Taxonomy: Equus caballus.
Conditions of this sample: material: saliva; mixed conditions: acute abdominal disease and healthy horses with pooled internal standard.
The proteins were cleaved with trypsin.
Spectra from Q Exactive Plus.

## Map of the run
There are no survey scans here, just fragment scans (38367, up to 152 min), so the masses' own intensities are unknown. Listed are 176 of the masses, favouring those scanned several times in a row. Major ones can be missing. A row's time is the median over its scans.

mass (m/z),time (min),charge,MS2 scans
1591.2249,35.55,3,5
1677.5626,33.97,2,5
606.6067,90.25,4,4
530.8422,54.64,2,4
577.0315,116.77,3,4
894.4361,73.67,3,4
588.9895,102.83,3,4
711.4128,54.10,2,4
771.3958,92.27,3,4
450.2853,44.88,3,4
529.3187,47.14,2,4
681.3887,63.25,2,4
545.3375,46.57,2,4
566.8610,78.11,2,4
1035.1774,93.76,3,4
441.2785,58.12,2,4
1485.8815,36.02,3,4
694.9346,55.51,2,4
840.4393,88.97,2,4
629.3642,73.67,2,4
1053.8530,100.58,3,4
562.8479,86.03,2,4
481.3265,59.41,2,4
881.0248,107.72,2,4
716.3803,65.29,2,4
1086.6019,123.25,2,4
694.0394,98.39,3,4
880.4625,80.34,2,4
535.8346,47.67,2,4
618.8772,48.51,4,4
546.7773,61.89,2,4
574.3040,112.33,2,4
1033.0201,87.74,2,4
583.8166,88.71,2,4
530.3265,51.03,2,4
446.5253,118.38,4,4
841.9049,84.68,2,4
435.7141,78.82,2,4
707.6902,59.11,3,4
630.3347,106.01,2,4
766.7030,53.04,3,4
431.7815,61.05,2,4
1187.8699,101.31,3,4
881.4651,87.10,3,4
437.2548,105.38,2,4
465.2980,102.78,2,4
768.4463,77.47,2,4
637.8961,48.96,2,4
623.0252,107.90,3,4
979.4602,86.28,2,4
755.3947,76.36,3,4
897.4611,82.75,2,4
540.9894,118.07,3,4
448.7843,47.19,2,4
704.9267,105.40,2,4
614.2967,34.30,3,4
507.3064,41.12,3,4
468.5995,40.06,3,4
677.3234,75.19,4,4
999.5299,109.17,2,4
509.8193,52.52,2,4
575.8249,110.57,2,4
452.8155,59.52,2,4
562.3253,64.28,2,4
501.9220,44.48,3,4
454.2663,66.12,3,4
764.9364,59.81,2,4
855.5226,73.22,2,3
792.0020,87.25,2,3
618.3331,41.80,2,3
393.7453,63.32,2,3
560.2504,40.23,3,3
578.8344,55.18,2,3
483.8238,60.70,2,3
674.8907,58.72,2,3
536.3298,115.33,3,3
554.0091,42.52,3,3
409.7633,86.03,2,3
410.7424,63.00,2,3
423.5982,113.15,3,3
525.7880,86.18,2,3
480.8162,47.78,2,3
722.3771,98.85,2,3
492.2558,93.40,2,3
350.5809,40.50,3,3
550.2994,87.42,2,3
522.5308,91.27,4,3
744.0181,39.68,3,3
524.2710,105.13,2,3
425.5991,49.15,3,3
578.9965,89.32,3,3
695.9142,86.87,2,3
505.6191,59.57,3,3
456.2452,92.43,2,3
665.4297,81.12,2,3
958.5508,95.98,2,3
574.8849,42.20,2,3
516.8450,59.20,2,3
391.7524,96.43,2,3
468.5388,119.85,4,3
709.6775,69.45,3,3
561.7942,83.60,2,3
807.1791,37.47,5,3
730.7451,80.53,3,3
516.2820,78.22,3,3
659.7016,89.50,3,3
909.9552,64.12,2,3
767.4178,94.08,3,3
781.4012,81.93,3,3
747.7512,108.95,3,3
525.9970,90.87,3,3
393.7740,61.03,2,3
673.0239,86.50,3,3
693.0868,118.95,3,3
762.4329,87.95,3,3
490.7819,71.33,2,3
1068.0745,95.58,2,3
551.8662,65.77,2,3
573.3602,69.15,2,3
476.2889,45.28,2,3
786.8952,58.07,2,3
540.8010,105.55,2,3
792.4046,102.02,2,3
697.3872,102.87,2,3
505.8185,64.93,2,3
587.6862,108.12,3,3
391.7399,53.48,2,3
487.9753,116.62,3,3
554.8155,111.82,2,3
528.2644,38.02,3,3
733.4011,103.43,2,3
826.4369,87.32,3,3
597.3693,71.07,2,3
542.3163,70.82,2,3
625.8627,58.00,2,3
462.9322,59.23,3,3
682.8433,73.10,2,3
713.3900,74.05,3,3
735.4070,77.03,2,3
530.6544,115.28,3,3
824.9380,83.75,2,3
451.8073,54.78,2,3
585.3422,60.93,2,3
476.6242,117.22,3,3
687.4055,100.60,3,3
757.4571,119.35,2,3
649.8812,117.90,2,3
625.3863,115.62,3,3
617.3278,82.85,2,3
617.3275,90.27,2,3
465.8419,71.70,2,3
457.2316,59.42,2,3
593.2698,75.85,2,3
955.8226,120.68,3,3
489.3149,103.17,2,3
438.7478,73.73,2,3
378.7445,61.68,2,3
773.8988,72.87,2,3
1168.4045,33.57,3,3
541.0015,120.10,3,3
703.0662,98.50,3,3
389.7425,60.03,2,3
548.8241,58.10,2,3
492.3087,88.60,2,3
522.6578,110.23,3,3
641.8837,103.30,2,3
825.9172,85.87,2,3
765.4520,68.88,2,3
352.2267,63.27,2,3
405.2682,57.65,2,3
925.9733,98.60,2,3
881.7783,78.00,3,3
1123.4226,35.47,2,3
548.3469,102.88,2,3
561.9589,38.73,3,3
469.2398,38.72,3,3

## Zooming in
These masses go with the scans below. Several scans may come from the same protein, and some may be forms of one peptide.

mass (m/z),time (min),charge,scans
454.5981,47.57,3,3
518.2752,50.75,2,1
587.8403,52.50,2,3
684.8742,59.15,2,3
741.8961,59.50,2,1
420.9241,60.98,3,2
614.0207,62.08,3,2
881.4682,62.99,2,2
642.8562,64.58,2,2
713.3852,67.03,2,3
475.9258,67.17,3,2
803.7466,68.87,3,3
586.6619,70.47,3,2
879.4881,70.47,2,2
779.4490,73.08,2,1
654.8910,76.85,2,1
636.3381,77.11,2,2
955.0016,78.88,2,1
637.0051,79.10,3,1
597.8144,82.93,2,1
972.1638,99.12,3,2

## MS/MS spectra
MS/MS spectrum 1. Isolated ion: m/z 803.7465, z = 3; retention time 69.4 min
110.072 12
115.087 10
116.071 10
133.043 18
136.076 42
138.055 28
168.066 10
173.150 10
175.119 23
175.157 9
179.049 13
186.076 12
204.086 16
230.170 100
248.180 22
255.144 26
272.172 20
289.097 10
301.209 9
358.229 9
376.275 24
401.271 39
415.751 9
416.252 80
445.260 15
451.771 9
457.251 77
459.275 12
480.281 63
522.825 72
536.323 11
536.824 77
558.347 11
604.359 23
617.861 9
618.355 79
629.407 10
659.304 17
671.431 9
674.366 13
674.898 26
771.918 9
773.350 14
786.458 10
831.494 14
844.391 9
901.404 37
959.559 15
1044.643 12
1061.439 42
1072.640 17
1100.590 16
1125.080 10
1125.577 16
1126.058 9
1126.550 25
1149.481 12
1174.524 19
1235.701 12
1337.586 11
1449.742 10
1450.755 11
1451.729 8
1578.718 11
Ranking:
- (+229.16)-K(+229.16)EDAGLYLC(+57.02)GANSDGQPR, 0.75
Peak labels: 133.043 imm C(cam), 136.076 imm Y, 175.119 y1, 230.170 intact tag, 255.144 y2-NH3, 272.172 y2, 289.097 int. C(+57.02)GA, 416.252 b3 2+, 451.771 b4 2+, 457.251 y4, 480.281 b5 2+, 536.824 b6 2+, 618.355 b7 2+, 659.304 y6, 674.898 b8 2+, 773.350 y7, 831.494 b3, 844.391 y8, 901.404 y9, 959.559 b5, 1044.643 a6, 1061.439 y10, 1072.640 b6, 1174.524 y11, 1235.701 b7, 1337.586 y12, 1578.718 y15

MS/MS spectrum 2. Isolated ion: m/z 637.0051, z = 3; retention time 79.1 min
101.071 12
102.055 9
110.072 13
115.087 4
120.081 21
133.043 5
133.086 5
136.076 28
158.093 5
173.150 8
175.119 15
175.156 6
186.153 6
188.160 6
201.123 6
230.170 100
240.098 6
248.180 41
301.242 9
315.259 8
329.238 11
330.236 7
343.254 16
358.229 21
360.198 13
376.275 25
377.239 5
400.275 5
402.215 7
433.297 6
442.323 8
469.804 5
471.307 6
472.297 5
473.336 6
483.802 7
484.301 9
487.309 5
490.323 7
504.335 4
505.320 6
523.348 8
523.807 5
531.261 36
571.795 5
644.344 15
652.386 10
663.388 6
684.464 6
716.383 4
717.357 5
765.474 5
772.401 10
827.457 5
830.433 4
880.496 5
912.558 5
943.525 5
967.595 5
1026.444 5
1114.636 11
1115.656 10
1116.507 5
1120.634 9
Ranking:
- (+229.16)-GEDIQQEDIEK(+229.16)F, 0.99
Peak labels: 101.071 imm Q, 102.055 imm E, 120.081 imm F, 230.170 intact tag, 523.348 y2, 531.261 b3, 644.344 b4, 652.386 y3, 765.474 y4, 772.401 b5, 880.496 y5

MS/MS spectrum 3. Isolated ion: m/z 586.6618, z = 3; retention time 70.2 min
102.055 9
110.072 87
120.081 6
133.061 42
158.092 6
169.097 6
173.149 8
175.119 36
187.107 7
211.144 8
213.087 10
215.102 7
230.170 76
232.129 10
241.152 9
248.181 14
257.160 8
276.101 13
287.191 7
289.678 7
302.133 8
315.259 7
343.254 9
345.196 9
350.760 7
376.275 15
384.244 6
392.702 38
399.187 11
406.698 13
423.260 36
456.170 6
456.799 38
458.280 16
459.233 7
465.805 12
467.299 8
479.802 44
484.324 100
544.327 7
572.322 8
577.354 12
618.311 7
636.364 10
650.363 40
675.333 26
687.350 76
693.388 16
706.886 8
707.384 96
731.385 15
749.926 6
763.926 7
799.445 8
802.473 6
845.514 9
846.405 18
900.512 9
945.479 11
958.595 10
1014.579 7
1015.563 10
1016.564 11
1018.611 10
Ranking:
- (+229.16)-EK(+229.16)EIPDENIVN, 0.99
Peak labels: 102.055 imm E, 133.061 y1, 215.102 y2-NH3, 230.170 intact tag, 232.129 y2, 423.260 b3 2+, 456.170 int. PDEN, 479.802 b4 2+, 650.363 b7 2+, 707.384 b8 2+, 763.926 b9 2+, 845.514 b3, 958.595 b4

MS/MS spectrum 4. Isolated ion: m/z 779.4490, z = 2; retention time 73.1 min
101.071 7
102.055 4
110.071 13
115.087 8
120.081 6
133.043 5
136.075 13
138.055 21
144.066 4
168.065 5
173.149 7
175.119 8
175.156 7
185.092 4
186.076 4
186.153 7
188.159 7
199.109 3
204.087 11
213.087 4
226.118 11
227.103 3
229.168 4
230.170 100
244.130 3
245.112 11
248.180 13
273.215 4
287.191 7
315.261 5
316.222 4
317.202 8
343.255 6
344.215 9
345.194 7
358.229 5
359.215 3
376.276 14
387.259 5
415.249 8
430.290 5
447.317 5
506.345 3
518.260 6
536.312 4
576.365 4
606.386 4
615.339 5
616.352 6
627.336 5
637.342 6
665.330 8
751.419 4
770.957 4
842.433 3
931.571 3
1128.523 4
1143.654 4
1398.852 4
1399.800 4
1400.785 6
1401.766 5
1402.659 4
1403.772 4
Ranking:
- (+229.16)-NAPDELIEAK(+229.16), 0.80
Peak labels: 102.055 imm E, 230.170 intact tag, 316.222 a1, 344.215 b1, 376.276 y1, 387.259 a2, 415.249 b2, 430.290 y2-NH3, 447.317 y2, 576.365 y3, 627.336 b4, 931.571 y6, 1143.654 y8

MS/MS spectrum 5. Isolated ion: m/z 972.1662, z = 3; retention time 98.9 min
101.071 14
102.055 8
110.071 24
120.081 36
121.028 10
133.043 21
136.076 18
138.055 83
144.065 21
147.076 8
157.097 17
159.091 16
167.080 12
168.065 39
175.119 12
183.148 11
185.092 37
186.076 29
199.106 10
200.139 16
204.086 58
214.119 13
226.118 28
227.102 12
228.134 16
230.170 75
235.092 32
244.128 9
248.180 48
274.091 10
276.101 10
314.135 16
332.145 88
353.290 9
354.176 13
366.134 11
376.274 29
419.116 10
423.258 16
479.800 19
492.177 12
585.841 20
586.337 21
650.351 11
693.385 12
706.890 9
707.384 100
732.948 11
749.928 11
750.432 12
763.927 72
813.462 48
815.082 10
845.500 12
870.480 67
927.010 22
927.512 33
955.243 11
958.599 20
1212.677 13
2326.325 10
Against scan 3, the neutral mass is about 1156.51 Da heavier. Recurring here: scan 3's b3, b3 2+, b4, b4 2+, b7 2+, b8 2+ and b9 2+.
Ranking:
- (+229.16)-EK(+229.16)EIPDENIVNIINIDDC(+57.02)PSE, 0.99
Peak labels: 102.055 imm E, 133.043 imm C(cam), 230.170 intact tag, 235.092 y2, 314.135 y3-H2O, 332.145 y3, 423.258 b3 2+, 479.800 b4 2+, 492.177 y4, 585.841 b6 2+, 650.351 b7 2+, 707.384 b8 2+, 763.927 b9 2+, 813.462 b10 2+, 845.500 b3, 870.480 b11 2+, 927.010 b12 2+, 927.512 b12 2+ iso1, 958.599 b4

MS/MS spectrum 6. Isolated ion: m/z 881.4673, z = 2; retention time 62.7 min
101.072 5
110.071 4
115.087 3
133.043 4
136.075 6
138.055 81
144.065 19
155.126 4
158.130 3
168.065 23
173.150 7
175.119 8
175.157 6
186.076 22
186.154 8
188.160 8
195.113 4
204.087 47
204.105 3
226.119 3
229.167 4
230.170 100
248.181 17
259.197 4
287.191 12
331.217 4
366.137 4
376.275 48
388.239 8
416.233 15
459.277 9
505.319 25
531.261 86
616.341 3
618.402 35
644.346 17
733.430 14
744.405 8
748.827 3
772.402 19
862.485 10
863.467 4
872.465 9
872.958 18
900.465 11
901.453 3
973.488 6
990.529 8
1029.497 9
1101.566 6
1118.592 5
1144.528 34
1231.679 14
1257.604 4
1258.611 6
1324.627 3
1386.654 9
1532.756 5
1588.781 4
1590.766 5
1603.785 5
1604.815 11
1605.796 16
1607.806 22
Compared with scan 2, the neutral mass is about 147.07 Da lighter. Recurring here: scan 2's b3, b4 and b5. Moved by the same mass: that scan's y2 to 376.275 (y1 here), y3 to 505.319 (y2 here), y4 to 618.402 (y3 here), y5 to 733.430 (y4 here).
Ranking:
- (+229.16)-GEDIQQEDIEK(+229.16), 0.99
Peak labels: 101.072 imm Q, 230.170 intact tag, 259.197 a1, 287.191 b1, 376.275 y1, 388.239 a2, 416.233 b2, 505.319 y2, 531.261 b3, 616.341 y8 2+, 618.402 y3, 644.346 b4, 733.430 y4, 744.405 a5, 772.402 b5, 862.485 y5, 872.465 precursor-H2O 2+, 872.958 precursor-NH3 2+, 900.465 b6, 990.529 y6, 1029.497 b7, 1101.566 y7-NH3, 1118.592 y7, 1144.528 b8, 1231.679 y8, 1257.604 b9, 1258.611 b9 iso1, 1386.654 b10

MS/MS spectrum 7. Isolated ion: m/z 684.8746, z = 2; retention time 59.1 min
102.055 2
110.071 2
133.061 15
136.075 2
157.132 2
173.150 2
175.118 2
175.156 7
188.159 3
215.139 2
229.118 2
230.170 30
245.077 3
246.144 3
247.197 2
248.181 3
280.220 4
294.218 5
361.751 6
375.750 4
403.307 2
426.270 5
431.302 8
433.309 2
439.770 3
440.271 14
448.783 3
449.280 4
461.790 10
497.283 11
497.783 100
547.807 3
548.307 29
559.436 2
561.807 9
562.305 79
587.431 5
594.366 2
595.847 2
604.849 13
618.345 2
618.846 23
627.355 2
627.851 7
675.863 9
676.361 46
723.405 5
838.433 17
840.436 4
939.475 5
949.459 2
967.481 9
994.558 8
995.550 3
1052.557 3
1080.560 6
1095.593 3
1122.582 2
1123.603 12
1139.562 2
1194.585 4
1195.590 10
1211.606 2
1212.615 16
Ranking:
- (+229.16)-K(+229.16)YEDEIN, 0.80
Peak labels: 102.055 imm E, 133.061 y1, 136.075 imm Y, 229.118 y2-NH3, 230.170 intact tag, 245.077 int. ED, 246.144 y2, 497.783 b4 2+, 559.436 a1, 562.305 b5 2+, 587.431 b1, 618.846 b6 2+, 675.863 precursor-H2O 2+, 676.361 precursor-NH3 2+, 994.558 b4, 1123.603 b5

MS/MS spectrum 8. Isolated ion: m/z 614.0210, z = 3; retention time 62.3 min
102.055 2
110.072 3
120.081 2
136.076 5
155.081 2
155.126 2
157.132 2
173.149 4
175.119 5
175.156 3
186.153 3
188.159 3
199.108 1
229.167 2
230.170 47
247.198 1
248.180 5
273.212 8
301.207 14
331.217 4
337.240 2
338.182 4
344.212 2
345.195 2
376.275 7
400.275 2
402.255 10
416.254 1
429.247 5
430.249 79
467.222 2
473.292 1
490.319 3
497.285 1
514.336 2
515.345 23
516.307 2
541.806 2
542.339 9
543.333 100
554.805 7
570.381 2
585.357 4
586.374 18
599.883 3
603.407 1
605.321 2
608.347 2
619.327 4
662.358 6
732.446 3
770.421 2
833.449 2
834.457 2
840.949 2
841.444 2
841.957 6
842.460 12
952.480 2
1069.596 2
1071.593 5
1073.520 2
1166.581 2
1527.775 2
Ranking:
- (+229.16)-NK(+229.16)YEDEINK(+229.16), 0.90
Peak labels: 102.055 imm E, 136.076 imm Y, 230.170 intact tag, 344.212 b1, 376.275 y1, 473.292 y2-NH3, 490.319 y2, 497.285 b4 2+, 554.805 b5 2+, 586.374 y3-NH3, 603.407 y3, 608.347 precursor-NH3 3+, 619.327 b6 2+, 732.446 y4

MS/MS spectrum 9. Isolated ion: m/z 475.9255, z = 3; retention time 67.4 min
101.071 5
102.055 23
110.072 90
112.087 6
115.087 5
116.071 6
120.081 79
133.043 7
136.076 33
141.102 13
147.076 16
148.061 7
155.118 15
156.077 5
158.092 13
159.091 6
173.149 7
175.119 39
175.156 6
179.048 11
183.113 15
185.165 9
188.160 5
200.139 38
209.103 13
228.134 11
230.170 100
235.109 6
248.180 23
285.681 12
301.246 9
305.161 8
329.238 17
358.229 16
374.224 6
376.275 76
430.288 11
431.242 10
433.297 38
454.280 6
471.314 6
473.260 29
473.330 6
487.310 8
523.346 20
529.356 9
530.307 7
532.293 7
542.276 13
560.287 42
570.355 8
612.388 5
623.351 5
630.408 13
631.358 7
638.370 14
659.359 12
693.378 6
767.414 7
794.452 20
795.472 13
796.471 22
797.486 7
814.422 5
Ranking:
- (+229.16)-QDSVEDFK(+229.16), 0.99
Peak labels: 101.071 imm Q, 102.055 imm E, 120.081 imm F, 230.170 intact tag, 358.229 b1, 376.275 y1, 473.260 b2, 523.346 y2, 532.293 a3, 542.276 b3-H2O, 560.287 b3, 631.358 a4, 638.370 y3, 659.359 b4, 767.414 y4

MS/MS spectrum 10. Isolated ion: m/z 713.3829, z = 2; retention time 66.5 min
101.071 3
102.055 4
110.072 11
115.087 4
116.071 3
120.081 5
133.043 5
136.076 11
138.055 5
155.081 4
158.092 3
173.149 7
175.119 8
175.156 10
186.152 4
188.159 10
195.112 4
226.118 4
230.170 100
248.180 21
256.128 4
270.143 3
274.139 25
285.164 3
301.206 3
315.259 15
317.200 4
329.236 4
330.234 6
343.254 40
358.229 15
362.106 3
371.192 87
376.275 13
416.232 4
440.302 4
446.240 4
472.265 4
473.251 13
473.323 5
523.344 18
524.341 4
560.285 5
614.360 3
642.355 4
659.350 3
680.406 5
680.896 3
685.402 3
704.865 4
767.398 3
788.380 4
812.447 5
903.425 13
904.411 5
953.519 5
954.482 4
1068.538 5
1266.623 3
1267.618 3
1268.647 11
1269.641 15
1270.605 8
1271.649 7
Same neutral mass as scan 9, in a different charge state. The peaks in common include that scan's b1, b2, b3, b4, y1 and y2.
Ranking:
- (+229.16)-QDSVEDFK(+229.16), 0.99
Peak labels: 101.071 imm Q, 102.055 imm E, 120.081 imm F, 230.170 intact tag, 330.234 a1, 358.229 b1, 376.275 y1, 473.251 b2, 523.344 y2, 560.285 b3, 659.350 b4, 704.865 precursor-NH3 2+, 903.425 b6, 953.519 y6, 1068.538 y7

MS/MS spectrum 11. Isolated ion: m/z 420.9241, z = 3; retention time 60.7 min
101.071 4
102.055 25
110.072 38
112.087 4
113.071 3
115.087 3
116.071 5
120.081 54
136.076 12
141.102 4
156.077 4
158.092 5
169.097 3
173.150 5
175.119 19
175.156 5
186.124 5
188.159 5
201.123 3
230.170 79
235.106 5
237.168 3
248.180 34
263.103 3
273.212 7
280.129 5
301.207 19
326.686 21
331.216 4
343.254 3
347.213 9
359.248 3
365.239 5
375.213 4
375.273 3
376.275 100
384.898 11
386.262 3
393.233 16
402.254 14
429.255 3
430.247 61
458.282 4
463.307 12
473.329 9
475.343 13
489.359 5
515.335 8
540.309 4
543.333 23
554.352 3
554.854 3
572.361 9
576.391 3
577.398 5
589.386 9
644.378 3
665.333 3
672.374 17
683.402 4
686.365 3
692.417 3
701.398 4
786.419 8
Ranking:
- (+229.16)-AEIENVK(+229.16), 0.99
Peak labels: 102.055 imm E, 230.170 intact tag, 273.212 a1, 301.207 b1, 359.248 y1-NH3, 376.275 y1, 402.254 a2, 430.247 b2, 475.343 y2, 515.335 a3, 543.333 b3, 572.361 y3-NH3, 589.386 y3, 644.378 a4, 672.374 b4, 701.398 y4-NH3, 786.419 b5

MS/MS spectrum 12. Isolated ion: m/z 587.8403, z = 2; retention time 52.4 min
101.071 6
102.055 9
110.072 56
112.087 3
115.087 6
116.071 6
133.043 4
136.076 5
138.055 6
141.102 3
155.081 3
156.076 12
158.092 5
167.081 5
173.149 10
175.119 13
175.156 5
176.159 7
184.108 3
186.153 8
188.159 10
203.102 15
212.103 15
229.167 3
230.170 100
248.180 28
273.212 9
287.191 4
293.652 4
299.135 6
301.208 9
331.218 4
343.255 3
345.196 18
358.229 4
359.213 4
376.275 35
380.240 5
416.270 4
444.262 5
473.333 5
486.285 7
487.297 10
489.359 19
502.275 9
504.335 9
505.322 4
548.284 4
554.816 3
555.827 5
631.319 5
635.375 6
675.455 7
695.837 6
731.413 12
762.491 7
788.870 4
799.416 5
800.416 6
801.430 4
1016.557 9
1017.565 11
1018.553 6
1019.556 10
Ranking: no peptide assigned

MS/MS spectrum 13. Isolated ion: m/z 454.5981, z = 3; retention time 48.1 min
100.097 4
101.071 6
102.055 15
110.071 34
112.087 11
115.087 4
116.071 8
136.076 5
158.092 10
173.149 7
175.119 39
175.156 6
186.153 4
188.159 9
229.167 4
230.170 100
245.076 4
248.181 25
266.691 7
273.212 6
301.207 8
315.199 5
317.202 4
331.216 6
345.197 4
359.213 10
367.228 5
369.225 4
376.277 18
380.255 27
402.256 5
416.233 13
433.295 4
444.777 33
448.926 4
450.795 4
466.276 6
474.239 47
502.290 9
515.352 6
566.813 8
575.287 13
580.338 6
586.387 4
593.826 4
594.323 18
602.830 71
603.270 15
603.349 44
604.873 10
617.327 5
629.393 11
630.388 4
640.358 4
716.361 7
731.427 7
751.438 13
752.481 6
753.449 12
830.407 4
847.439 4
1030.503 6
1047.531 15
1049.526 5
Ranking:
- (+229.16)-EDEINK(+229.16)R, 0.99
Peak labels: 102.055 imm E, 112.087 imm R-NH3, 158.092 y1-NH3, 175.119 y1, 230.170 intact tag, 266.691 y2 2+, 315.199 y3-NH3 2+, 331.216 a1, 359.213 b1, 380.255 y4 2+, 444.777 y5 2+, 448.926 precursor-NH3 3+, 474.239 b2, 502.290 y6 2+, 515.352 y2-NH3, 575.287 a3, 629.393 y3-NH3, 716.361 b4, 830.407 b5

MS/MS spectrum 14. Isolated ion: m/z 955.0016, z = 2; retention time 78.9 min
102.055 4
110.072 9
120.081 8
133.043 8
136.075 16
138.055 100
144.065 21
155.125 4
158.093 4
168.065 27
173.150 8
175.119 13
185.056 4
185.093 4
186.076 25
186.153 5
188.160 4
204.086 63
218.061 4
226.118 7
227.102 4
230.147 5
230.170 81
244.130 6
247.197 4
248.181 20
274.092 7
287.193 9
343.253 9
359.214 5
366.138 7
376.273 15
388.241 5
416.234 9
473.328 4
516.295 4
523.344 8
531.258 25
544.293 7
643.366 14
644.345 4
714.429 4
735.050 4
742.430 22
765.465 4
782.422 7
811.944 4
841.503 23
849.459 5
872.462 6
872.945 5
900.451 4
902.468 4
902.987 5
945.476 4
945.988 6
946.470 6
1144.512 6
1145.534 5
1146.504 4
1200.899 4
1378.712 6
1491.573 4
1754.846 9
Same neutral mass as scan 2, in a different charge state and at about the same time. The peaks in common include that scan's b3, b4, y2 and y4.
Ranking:
- (+229.16)-GEDIQQEDIEK(+229.16)F, 0.85
Peak labels: 102.055 imm E, 120.081 imm F, 230.170 intact tag, 287.193 b1, 388.241 a2, 416.234 b2, 523.344 y2, 531.258 b3, 644.345 b4, 765.465 y4, 872.462 b11 2+, 900.451 b6, 945.988 precursor-H2O 2+, 946.470 precursor-NH3 2+, 1144.512 b8

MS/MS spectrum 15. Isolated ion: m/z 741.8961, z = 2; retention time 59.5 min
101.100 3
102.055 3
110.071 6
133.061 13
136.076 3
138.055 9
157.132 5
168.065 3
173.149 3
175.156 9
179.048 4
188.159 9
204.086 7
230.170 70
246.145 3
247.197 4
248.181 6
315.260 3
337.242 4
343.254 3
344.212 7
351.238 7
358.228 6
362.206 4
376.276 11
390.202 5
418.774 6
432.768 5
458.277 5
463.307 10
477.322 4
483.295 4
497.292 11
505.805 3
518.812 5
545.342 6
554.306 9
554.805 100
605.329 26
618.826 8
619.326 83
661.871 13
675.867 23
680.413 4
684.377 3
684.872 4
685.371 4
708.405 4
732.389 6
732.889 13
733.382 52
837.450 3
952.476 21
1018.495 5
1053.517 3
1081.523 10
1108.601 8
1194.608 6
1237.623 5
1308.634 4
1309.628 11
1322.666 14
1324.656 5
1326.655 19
Against scan 8, this peptide measures about 357.26 Da lighter. Recurring here: that scan's b1, b4 2+, b5 2+ and b6 2+. Shifted by that mass: that scan's y2 to 133.061 (y1 here), y3 to 246.145 (y2 here).
Ranking:
- (+229.16)-NK(+229.16)YEDEIN, 0.95
Peak labels: 102.055 imm E, 133.061 y1, 136.076 imm Y, 230.170 intact tag, 246.145 y2, 344.212 b1, 497.292 b4 2+, 554.805 b5 2+, 619.326 b6 2+, 675.867 b7 2+, 732.889 precursor-H2O 2+, 733.382 precursor-NH3 2+, 1108.601 b5

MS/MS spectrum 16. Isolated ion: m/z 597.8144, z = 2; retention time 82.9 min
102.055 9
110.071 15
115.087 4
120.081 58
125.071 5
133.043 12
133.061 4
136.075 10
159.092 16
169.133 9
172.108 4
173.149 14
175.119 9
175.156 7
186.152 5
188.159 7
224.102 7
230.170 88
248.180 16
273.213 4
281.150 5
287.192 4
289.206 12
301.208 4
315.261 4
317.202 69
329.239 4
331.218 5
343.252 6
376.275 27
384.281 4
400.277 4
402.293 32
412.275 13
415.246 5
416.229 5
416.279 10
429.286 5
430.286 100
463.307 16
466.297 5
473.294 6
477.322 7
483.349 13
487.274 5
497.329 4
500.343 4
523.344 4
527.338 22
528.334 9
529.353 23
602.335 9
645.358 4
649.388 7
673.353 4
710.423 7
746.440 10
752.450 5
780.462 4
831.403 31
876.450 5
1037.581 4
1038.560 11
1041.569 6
Ranking:
- (+229.16)-TAAENDFVV, 0.30
Peak labels: 102.055 imm E, 120.081 imm F, 230.170 intact tag, 331.218 b1, 473.294 b3, 602.335 b4, 831.403 b6

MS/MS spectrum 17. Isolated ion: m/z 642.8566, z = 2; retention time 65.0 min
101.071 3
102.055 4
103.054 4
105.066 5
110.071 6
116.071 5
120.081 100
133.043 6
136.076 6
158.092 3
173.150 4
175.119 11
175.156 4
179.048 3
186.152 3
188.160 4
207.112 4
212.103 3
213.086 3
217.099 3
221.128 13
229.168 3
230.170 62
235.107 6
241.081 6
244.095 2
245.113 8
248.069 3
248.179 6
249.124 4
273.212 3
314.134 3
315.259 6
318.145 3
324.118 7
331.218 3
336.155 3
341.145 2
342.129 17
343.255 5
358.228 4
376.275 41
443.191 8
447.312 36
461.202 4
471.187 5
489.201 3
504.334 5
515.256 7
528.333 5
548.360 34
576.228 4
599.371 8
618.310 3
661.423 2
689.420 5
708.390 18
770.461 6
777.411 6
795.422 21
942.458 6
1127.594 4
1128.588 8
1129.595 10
Ranking: no confident match

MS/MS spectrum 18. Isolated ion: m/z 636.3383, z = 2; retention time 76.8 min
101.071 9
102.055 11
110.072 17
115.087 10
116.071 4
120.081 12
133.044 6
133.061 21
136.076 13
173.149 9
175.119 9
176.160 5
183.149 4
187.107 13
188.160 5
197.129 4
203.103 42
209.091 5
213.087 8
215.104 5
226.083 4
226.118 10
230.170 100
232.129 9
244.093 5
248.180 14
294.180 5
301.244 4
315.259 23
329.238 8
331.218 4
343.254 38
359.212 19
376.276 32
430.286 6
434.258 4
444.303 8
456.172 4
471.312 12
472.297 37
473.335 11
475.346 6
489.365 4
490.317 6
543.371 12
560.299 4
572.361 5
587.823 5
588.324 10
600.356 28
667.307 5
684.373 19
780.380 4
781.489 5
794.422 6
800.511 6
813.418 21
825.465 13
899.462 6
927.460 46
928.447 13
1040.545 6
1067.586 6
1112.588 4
Compared with scan 3, the neutral mass is about 486.30 Da lighter. Shared peaks include that scan's y1 and y2. Shifted by that mass: scan 3's b3 to 359.212 (b1 here), b4 to 472.297 (b2 here).
Ranking:
- (+229.16)-EIPDENIVN, 0.99
Peak labels: 102.055 imm E, 133.061 y1, 215.104 y2-NH3, 230.170 intact tag, 232.129 y2, 331.218 a1, 359.212 b1, 444.303 a2, 456.172 int. PDEN, 472.297 b2, 684.373 b4, 813.418 b5, 899.462 a6, 927.460 b6, 1040.545 b7

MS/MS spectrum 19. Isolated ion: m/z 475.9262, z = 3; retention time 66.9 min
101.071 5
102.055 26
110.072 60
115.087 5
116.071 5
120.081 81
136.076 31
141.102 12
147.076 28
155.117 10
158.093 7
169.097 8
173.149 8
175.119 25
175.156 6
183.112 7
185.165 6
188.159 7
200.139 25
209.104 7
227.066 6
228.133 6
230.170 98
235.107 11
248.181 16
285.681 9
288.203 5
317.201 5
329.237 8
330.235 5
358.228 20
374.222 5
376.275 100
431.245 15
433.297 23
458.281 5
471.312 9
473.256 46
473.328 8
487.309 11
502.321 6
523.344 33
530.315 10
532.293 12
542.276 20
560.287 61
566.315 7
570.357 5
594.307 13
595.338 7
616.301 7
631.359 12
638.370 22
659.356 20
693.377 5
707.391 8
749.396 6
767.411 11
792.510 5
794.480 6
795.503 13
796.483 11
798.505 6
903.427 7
The same precursor as scan 9. The peaks in common include scan 9's b1, b2, b3, b4, y1, y2, y3 and y4.
Ranking:
- (+229.16)-QDSVEDFK(+229.16), 0.99
Peak labels: 101.071 imm Q, 102.055 imm E, 120.081 imm F, 230.170 intact tag, 330.235 a1, 358.228 b1, 376.275 y1, 473.256 b2, 523.344 y2, 532.293 a3, 542.276 b3-H2O, 560.287 b3, 631.359 a4, 638.370 y3, 659.356 b4, 749.396 y4-H2O, 767.411 y4, 903.427 b6

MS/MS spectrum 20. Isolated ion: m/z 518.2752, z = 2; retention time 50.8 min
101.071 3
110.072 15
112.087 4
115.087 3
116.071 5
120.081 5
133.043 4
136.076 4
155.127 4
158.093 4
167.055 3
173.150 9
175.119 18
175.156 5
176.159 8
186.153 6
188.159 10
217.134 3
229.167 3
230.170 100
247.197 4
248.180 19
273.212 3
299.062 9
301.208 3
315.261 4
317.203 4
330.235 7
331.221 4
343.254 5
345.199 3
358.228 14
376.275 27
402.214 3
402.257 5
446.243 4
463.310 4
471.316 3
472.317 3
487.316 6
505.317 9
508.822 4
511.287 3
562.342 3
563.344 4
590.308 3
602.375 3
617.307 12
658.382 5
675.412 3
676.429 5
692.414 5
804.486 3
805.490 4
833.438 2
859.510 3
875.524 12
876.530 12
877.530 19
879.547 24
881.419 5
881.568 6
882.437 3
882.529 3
Ranking: not identified

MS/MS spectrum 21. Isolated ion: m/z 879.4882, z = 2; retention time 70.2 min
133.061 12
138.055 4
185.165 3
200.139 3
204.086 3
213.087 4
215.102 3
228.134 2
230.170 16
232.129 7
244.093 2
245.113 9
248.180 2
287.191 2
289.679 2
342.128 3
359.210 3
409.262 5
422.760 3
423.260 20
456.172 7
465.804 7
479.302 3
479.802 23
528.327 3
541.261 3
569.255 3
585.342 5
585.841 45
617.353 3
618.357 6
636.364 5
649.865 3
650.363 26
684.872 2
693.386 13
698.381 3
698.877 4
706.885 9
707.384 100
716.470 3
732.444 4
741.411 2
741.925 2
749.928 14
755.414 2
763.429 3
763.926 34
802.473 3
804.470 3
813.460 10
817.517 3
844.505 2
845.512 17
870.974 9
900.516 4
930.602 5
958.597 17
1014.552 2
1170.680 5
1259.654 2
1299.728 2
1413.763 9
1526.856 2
Same neutral mass as scan 3, at another charge and at about the same time. Shared peaks include that scan's b3, b4, b7 2+, b8 2+, b9 2+, y1 and y2.
Ranking:
- (+229.16)-EK(+229.16)EIPDENIVN, 0.99
Peak labels: 133.061 y1, 200.139 int. NI-CO, 213.087 int. PD, 215.102 y2-NH3, 228.134 int. NI, 230.170 intact tag, 232.129 y2, 244.093 int. EN, 342.128 int. PDE, 359.210 b1, 456.172 int. PDEN, 528.327 b5 2+, 569.255 int. PDENI, 585.841 b6 2+, 650.363 b7 2+, 698.381 b8-H2O 2+, 698.877 b8-NH3 2+, 707.384 b8 2+, 716.470 b2, 755.414 b9-NH3 2+, 763.926 b9 2+, 813.460 b10 2+, 817.517 a3, 845.512 b3, 870.974 precursor-NH3 2+, 930.602 a4, 958.597 b4, 1170.680 b6, 1299.728 b7, 1413.763 b8, 1526.856 b9

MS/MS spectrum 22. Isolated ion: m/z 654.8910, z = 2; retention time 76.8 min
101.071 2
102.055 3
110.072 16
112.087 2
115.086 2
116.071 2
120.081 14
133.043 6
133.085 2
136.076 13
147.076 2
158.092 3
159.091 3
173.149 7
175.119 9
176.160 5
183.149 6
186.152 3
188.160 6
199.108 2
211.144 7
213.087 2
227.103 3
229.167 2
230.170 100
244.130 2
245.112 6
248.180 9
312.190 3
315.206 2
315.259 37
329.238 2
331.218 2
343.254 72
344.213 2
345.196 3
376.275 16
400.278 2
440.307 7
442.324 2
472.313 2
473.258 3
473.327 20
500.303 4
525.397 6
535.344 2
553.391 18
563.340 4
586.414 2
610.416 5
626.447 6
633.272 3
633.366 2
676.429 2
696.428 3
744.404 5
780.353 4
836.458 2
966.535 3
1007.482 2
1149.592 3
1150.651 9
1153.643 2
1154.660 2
Ranking:
- (+229.16)-IGYLC(+57.02)PK(+229.16), 0.98
Peak labels: 133.043 imm C(cam), 136.076 imm Y, 230.170 intact tag, 315.259 a1, 343.254 b1, 376.275 y1, 400.278 b2, 473.327 y2, 535.344 a3, 563.340 b3, 633.366 y3, 676.429 b4, 836.458 b5, 966.535 y6

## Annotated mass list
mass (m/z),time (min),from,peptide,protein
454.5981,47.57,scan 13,(+229.16)-EDEINK(+229.16)R,"KRT6A of Homo sapiens (or a close relative), a contaminant"
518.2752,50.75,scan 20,unknown,-
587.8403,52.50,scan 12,unknown,-
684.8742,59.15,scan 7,(+229.16)-K(+229.16)YEDEIN (uncertain),"KRT6A of Homo sapiens (or a close relative), a contaminant, if the peptide is right"
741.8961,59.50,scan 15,(+229.16)-NK(+229.16)YEDEIN,"KRT6A of Homo sapiens (or a close relative), a contaminant"
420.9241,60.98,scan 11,(+229.16)-AEIENVK(+229.16),-
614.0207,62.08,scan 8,(+229.16)-NK(+229.16)YEDEINK(+229.16),"KRT6A of Homo sapiens (or a close relative), a contaminant"
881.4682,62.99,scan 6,(+229.16)-GEDIQQEDIEK(+229.16),Lipocalin/cytosolic fatty-acid binding domain-containing protein (A0A9L0T441)
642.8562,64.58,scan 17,unknown,-
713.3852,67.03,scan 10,(+229.16)-QDSVEDFK(+229.16),-
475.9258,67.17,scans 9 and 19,(+229.16)-QDSVEDFK(+229.16),-
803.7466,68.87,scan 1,(+229.16)-K(+229.16)EDAGLYLC(+57.02)GANSDGQPR (uncertain),-
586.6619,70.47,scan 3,(+229.16)-EK(+229.16)EIPDENIVN,Lipocalin/cytosolic fatty-acid binding domain-containing protein (A0A9L0T441)
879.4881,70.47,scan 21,(+229.16)-EK(+229.16)EIPDENIVN,Lipocalin/cytosolic fatty-acid binding domain-containing protein (A0A9L0T441)
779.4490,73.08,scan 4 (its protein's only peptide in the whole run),(+229.16)-NAPDELIEAK(+229.16) (uncertain),"Secretoglobin family 1A member 1 (F6SUP2), if the peptide is right (rests on one peptide)"
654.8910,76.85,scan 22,(+229.16)-IGYLC(+57.02)PK(+229.16),SPINK5
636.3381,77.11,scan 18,(+229.16)-EIPDENIVN,Lipocalin/cytosolic fatty-acid binding domain-containing protein (A0A9L0T441)
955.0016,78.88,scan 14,(+229.16)-GEDIQQEDIEK(+229.16)F,Lipocalin/cytosolic fatty-acid binding domain-containing protein (A0A9L0T441)
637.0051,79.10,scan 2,(+229.16)-GEDIQQEDIEK(+229.16)F,Lipocalin/cytosolic fatty-acid binding domain-containing protein (A0A9L0T441)
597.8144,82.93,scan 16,(+229.16)-TAAENDFVV (only a guess),-
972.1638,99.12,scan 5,(+229.16)-EK(+229.16)EIPDENIVNIINIDDC(+57.02)PSE,Lipocalin/cytosolic fatty-acid binding domain-containing protein (A0A9L0T441)

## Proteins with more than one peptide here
- Scans 2, 3, 5, 6, 14, 18 and 21: 5 peptides of Lipocalin/cytosolic fatty-acid binding domain-containing protein (LOC106781327, A0A9L0T441). These scans cover residues 169-180 and 186-206 of its 206 residues.
- Scans 8, 13 and 15: 3 peptides of Keratin, type II cytoskeletal 6A (KRT6A, P02538, Homo sapiens), a common contaminant. These scans cover residues 251-260 of its 564 residues. Scan 7 may belong here too.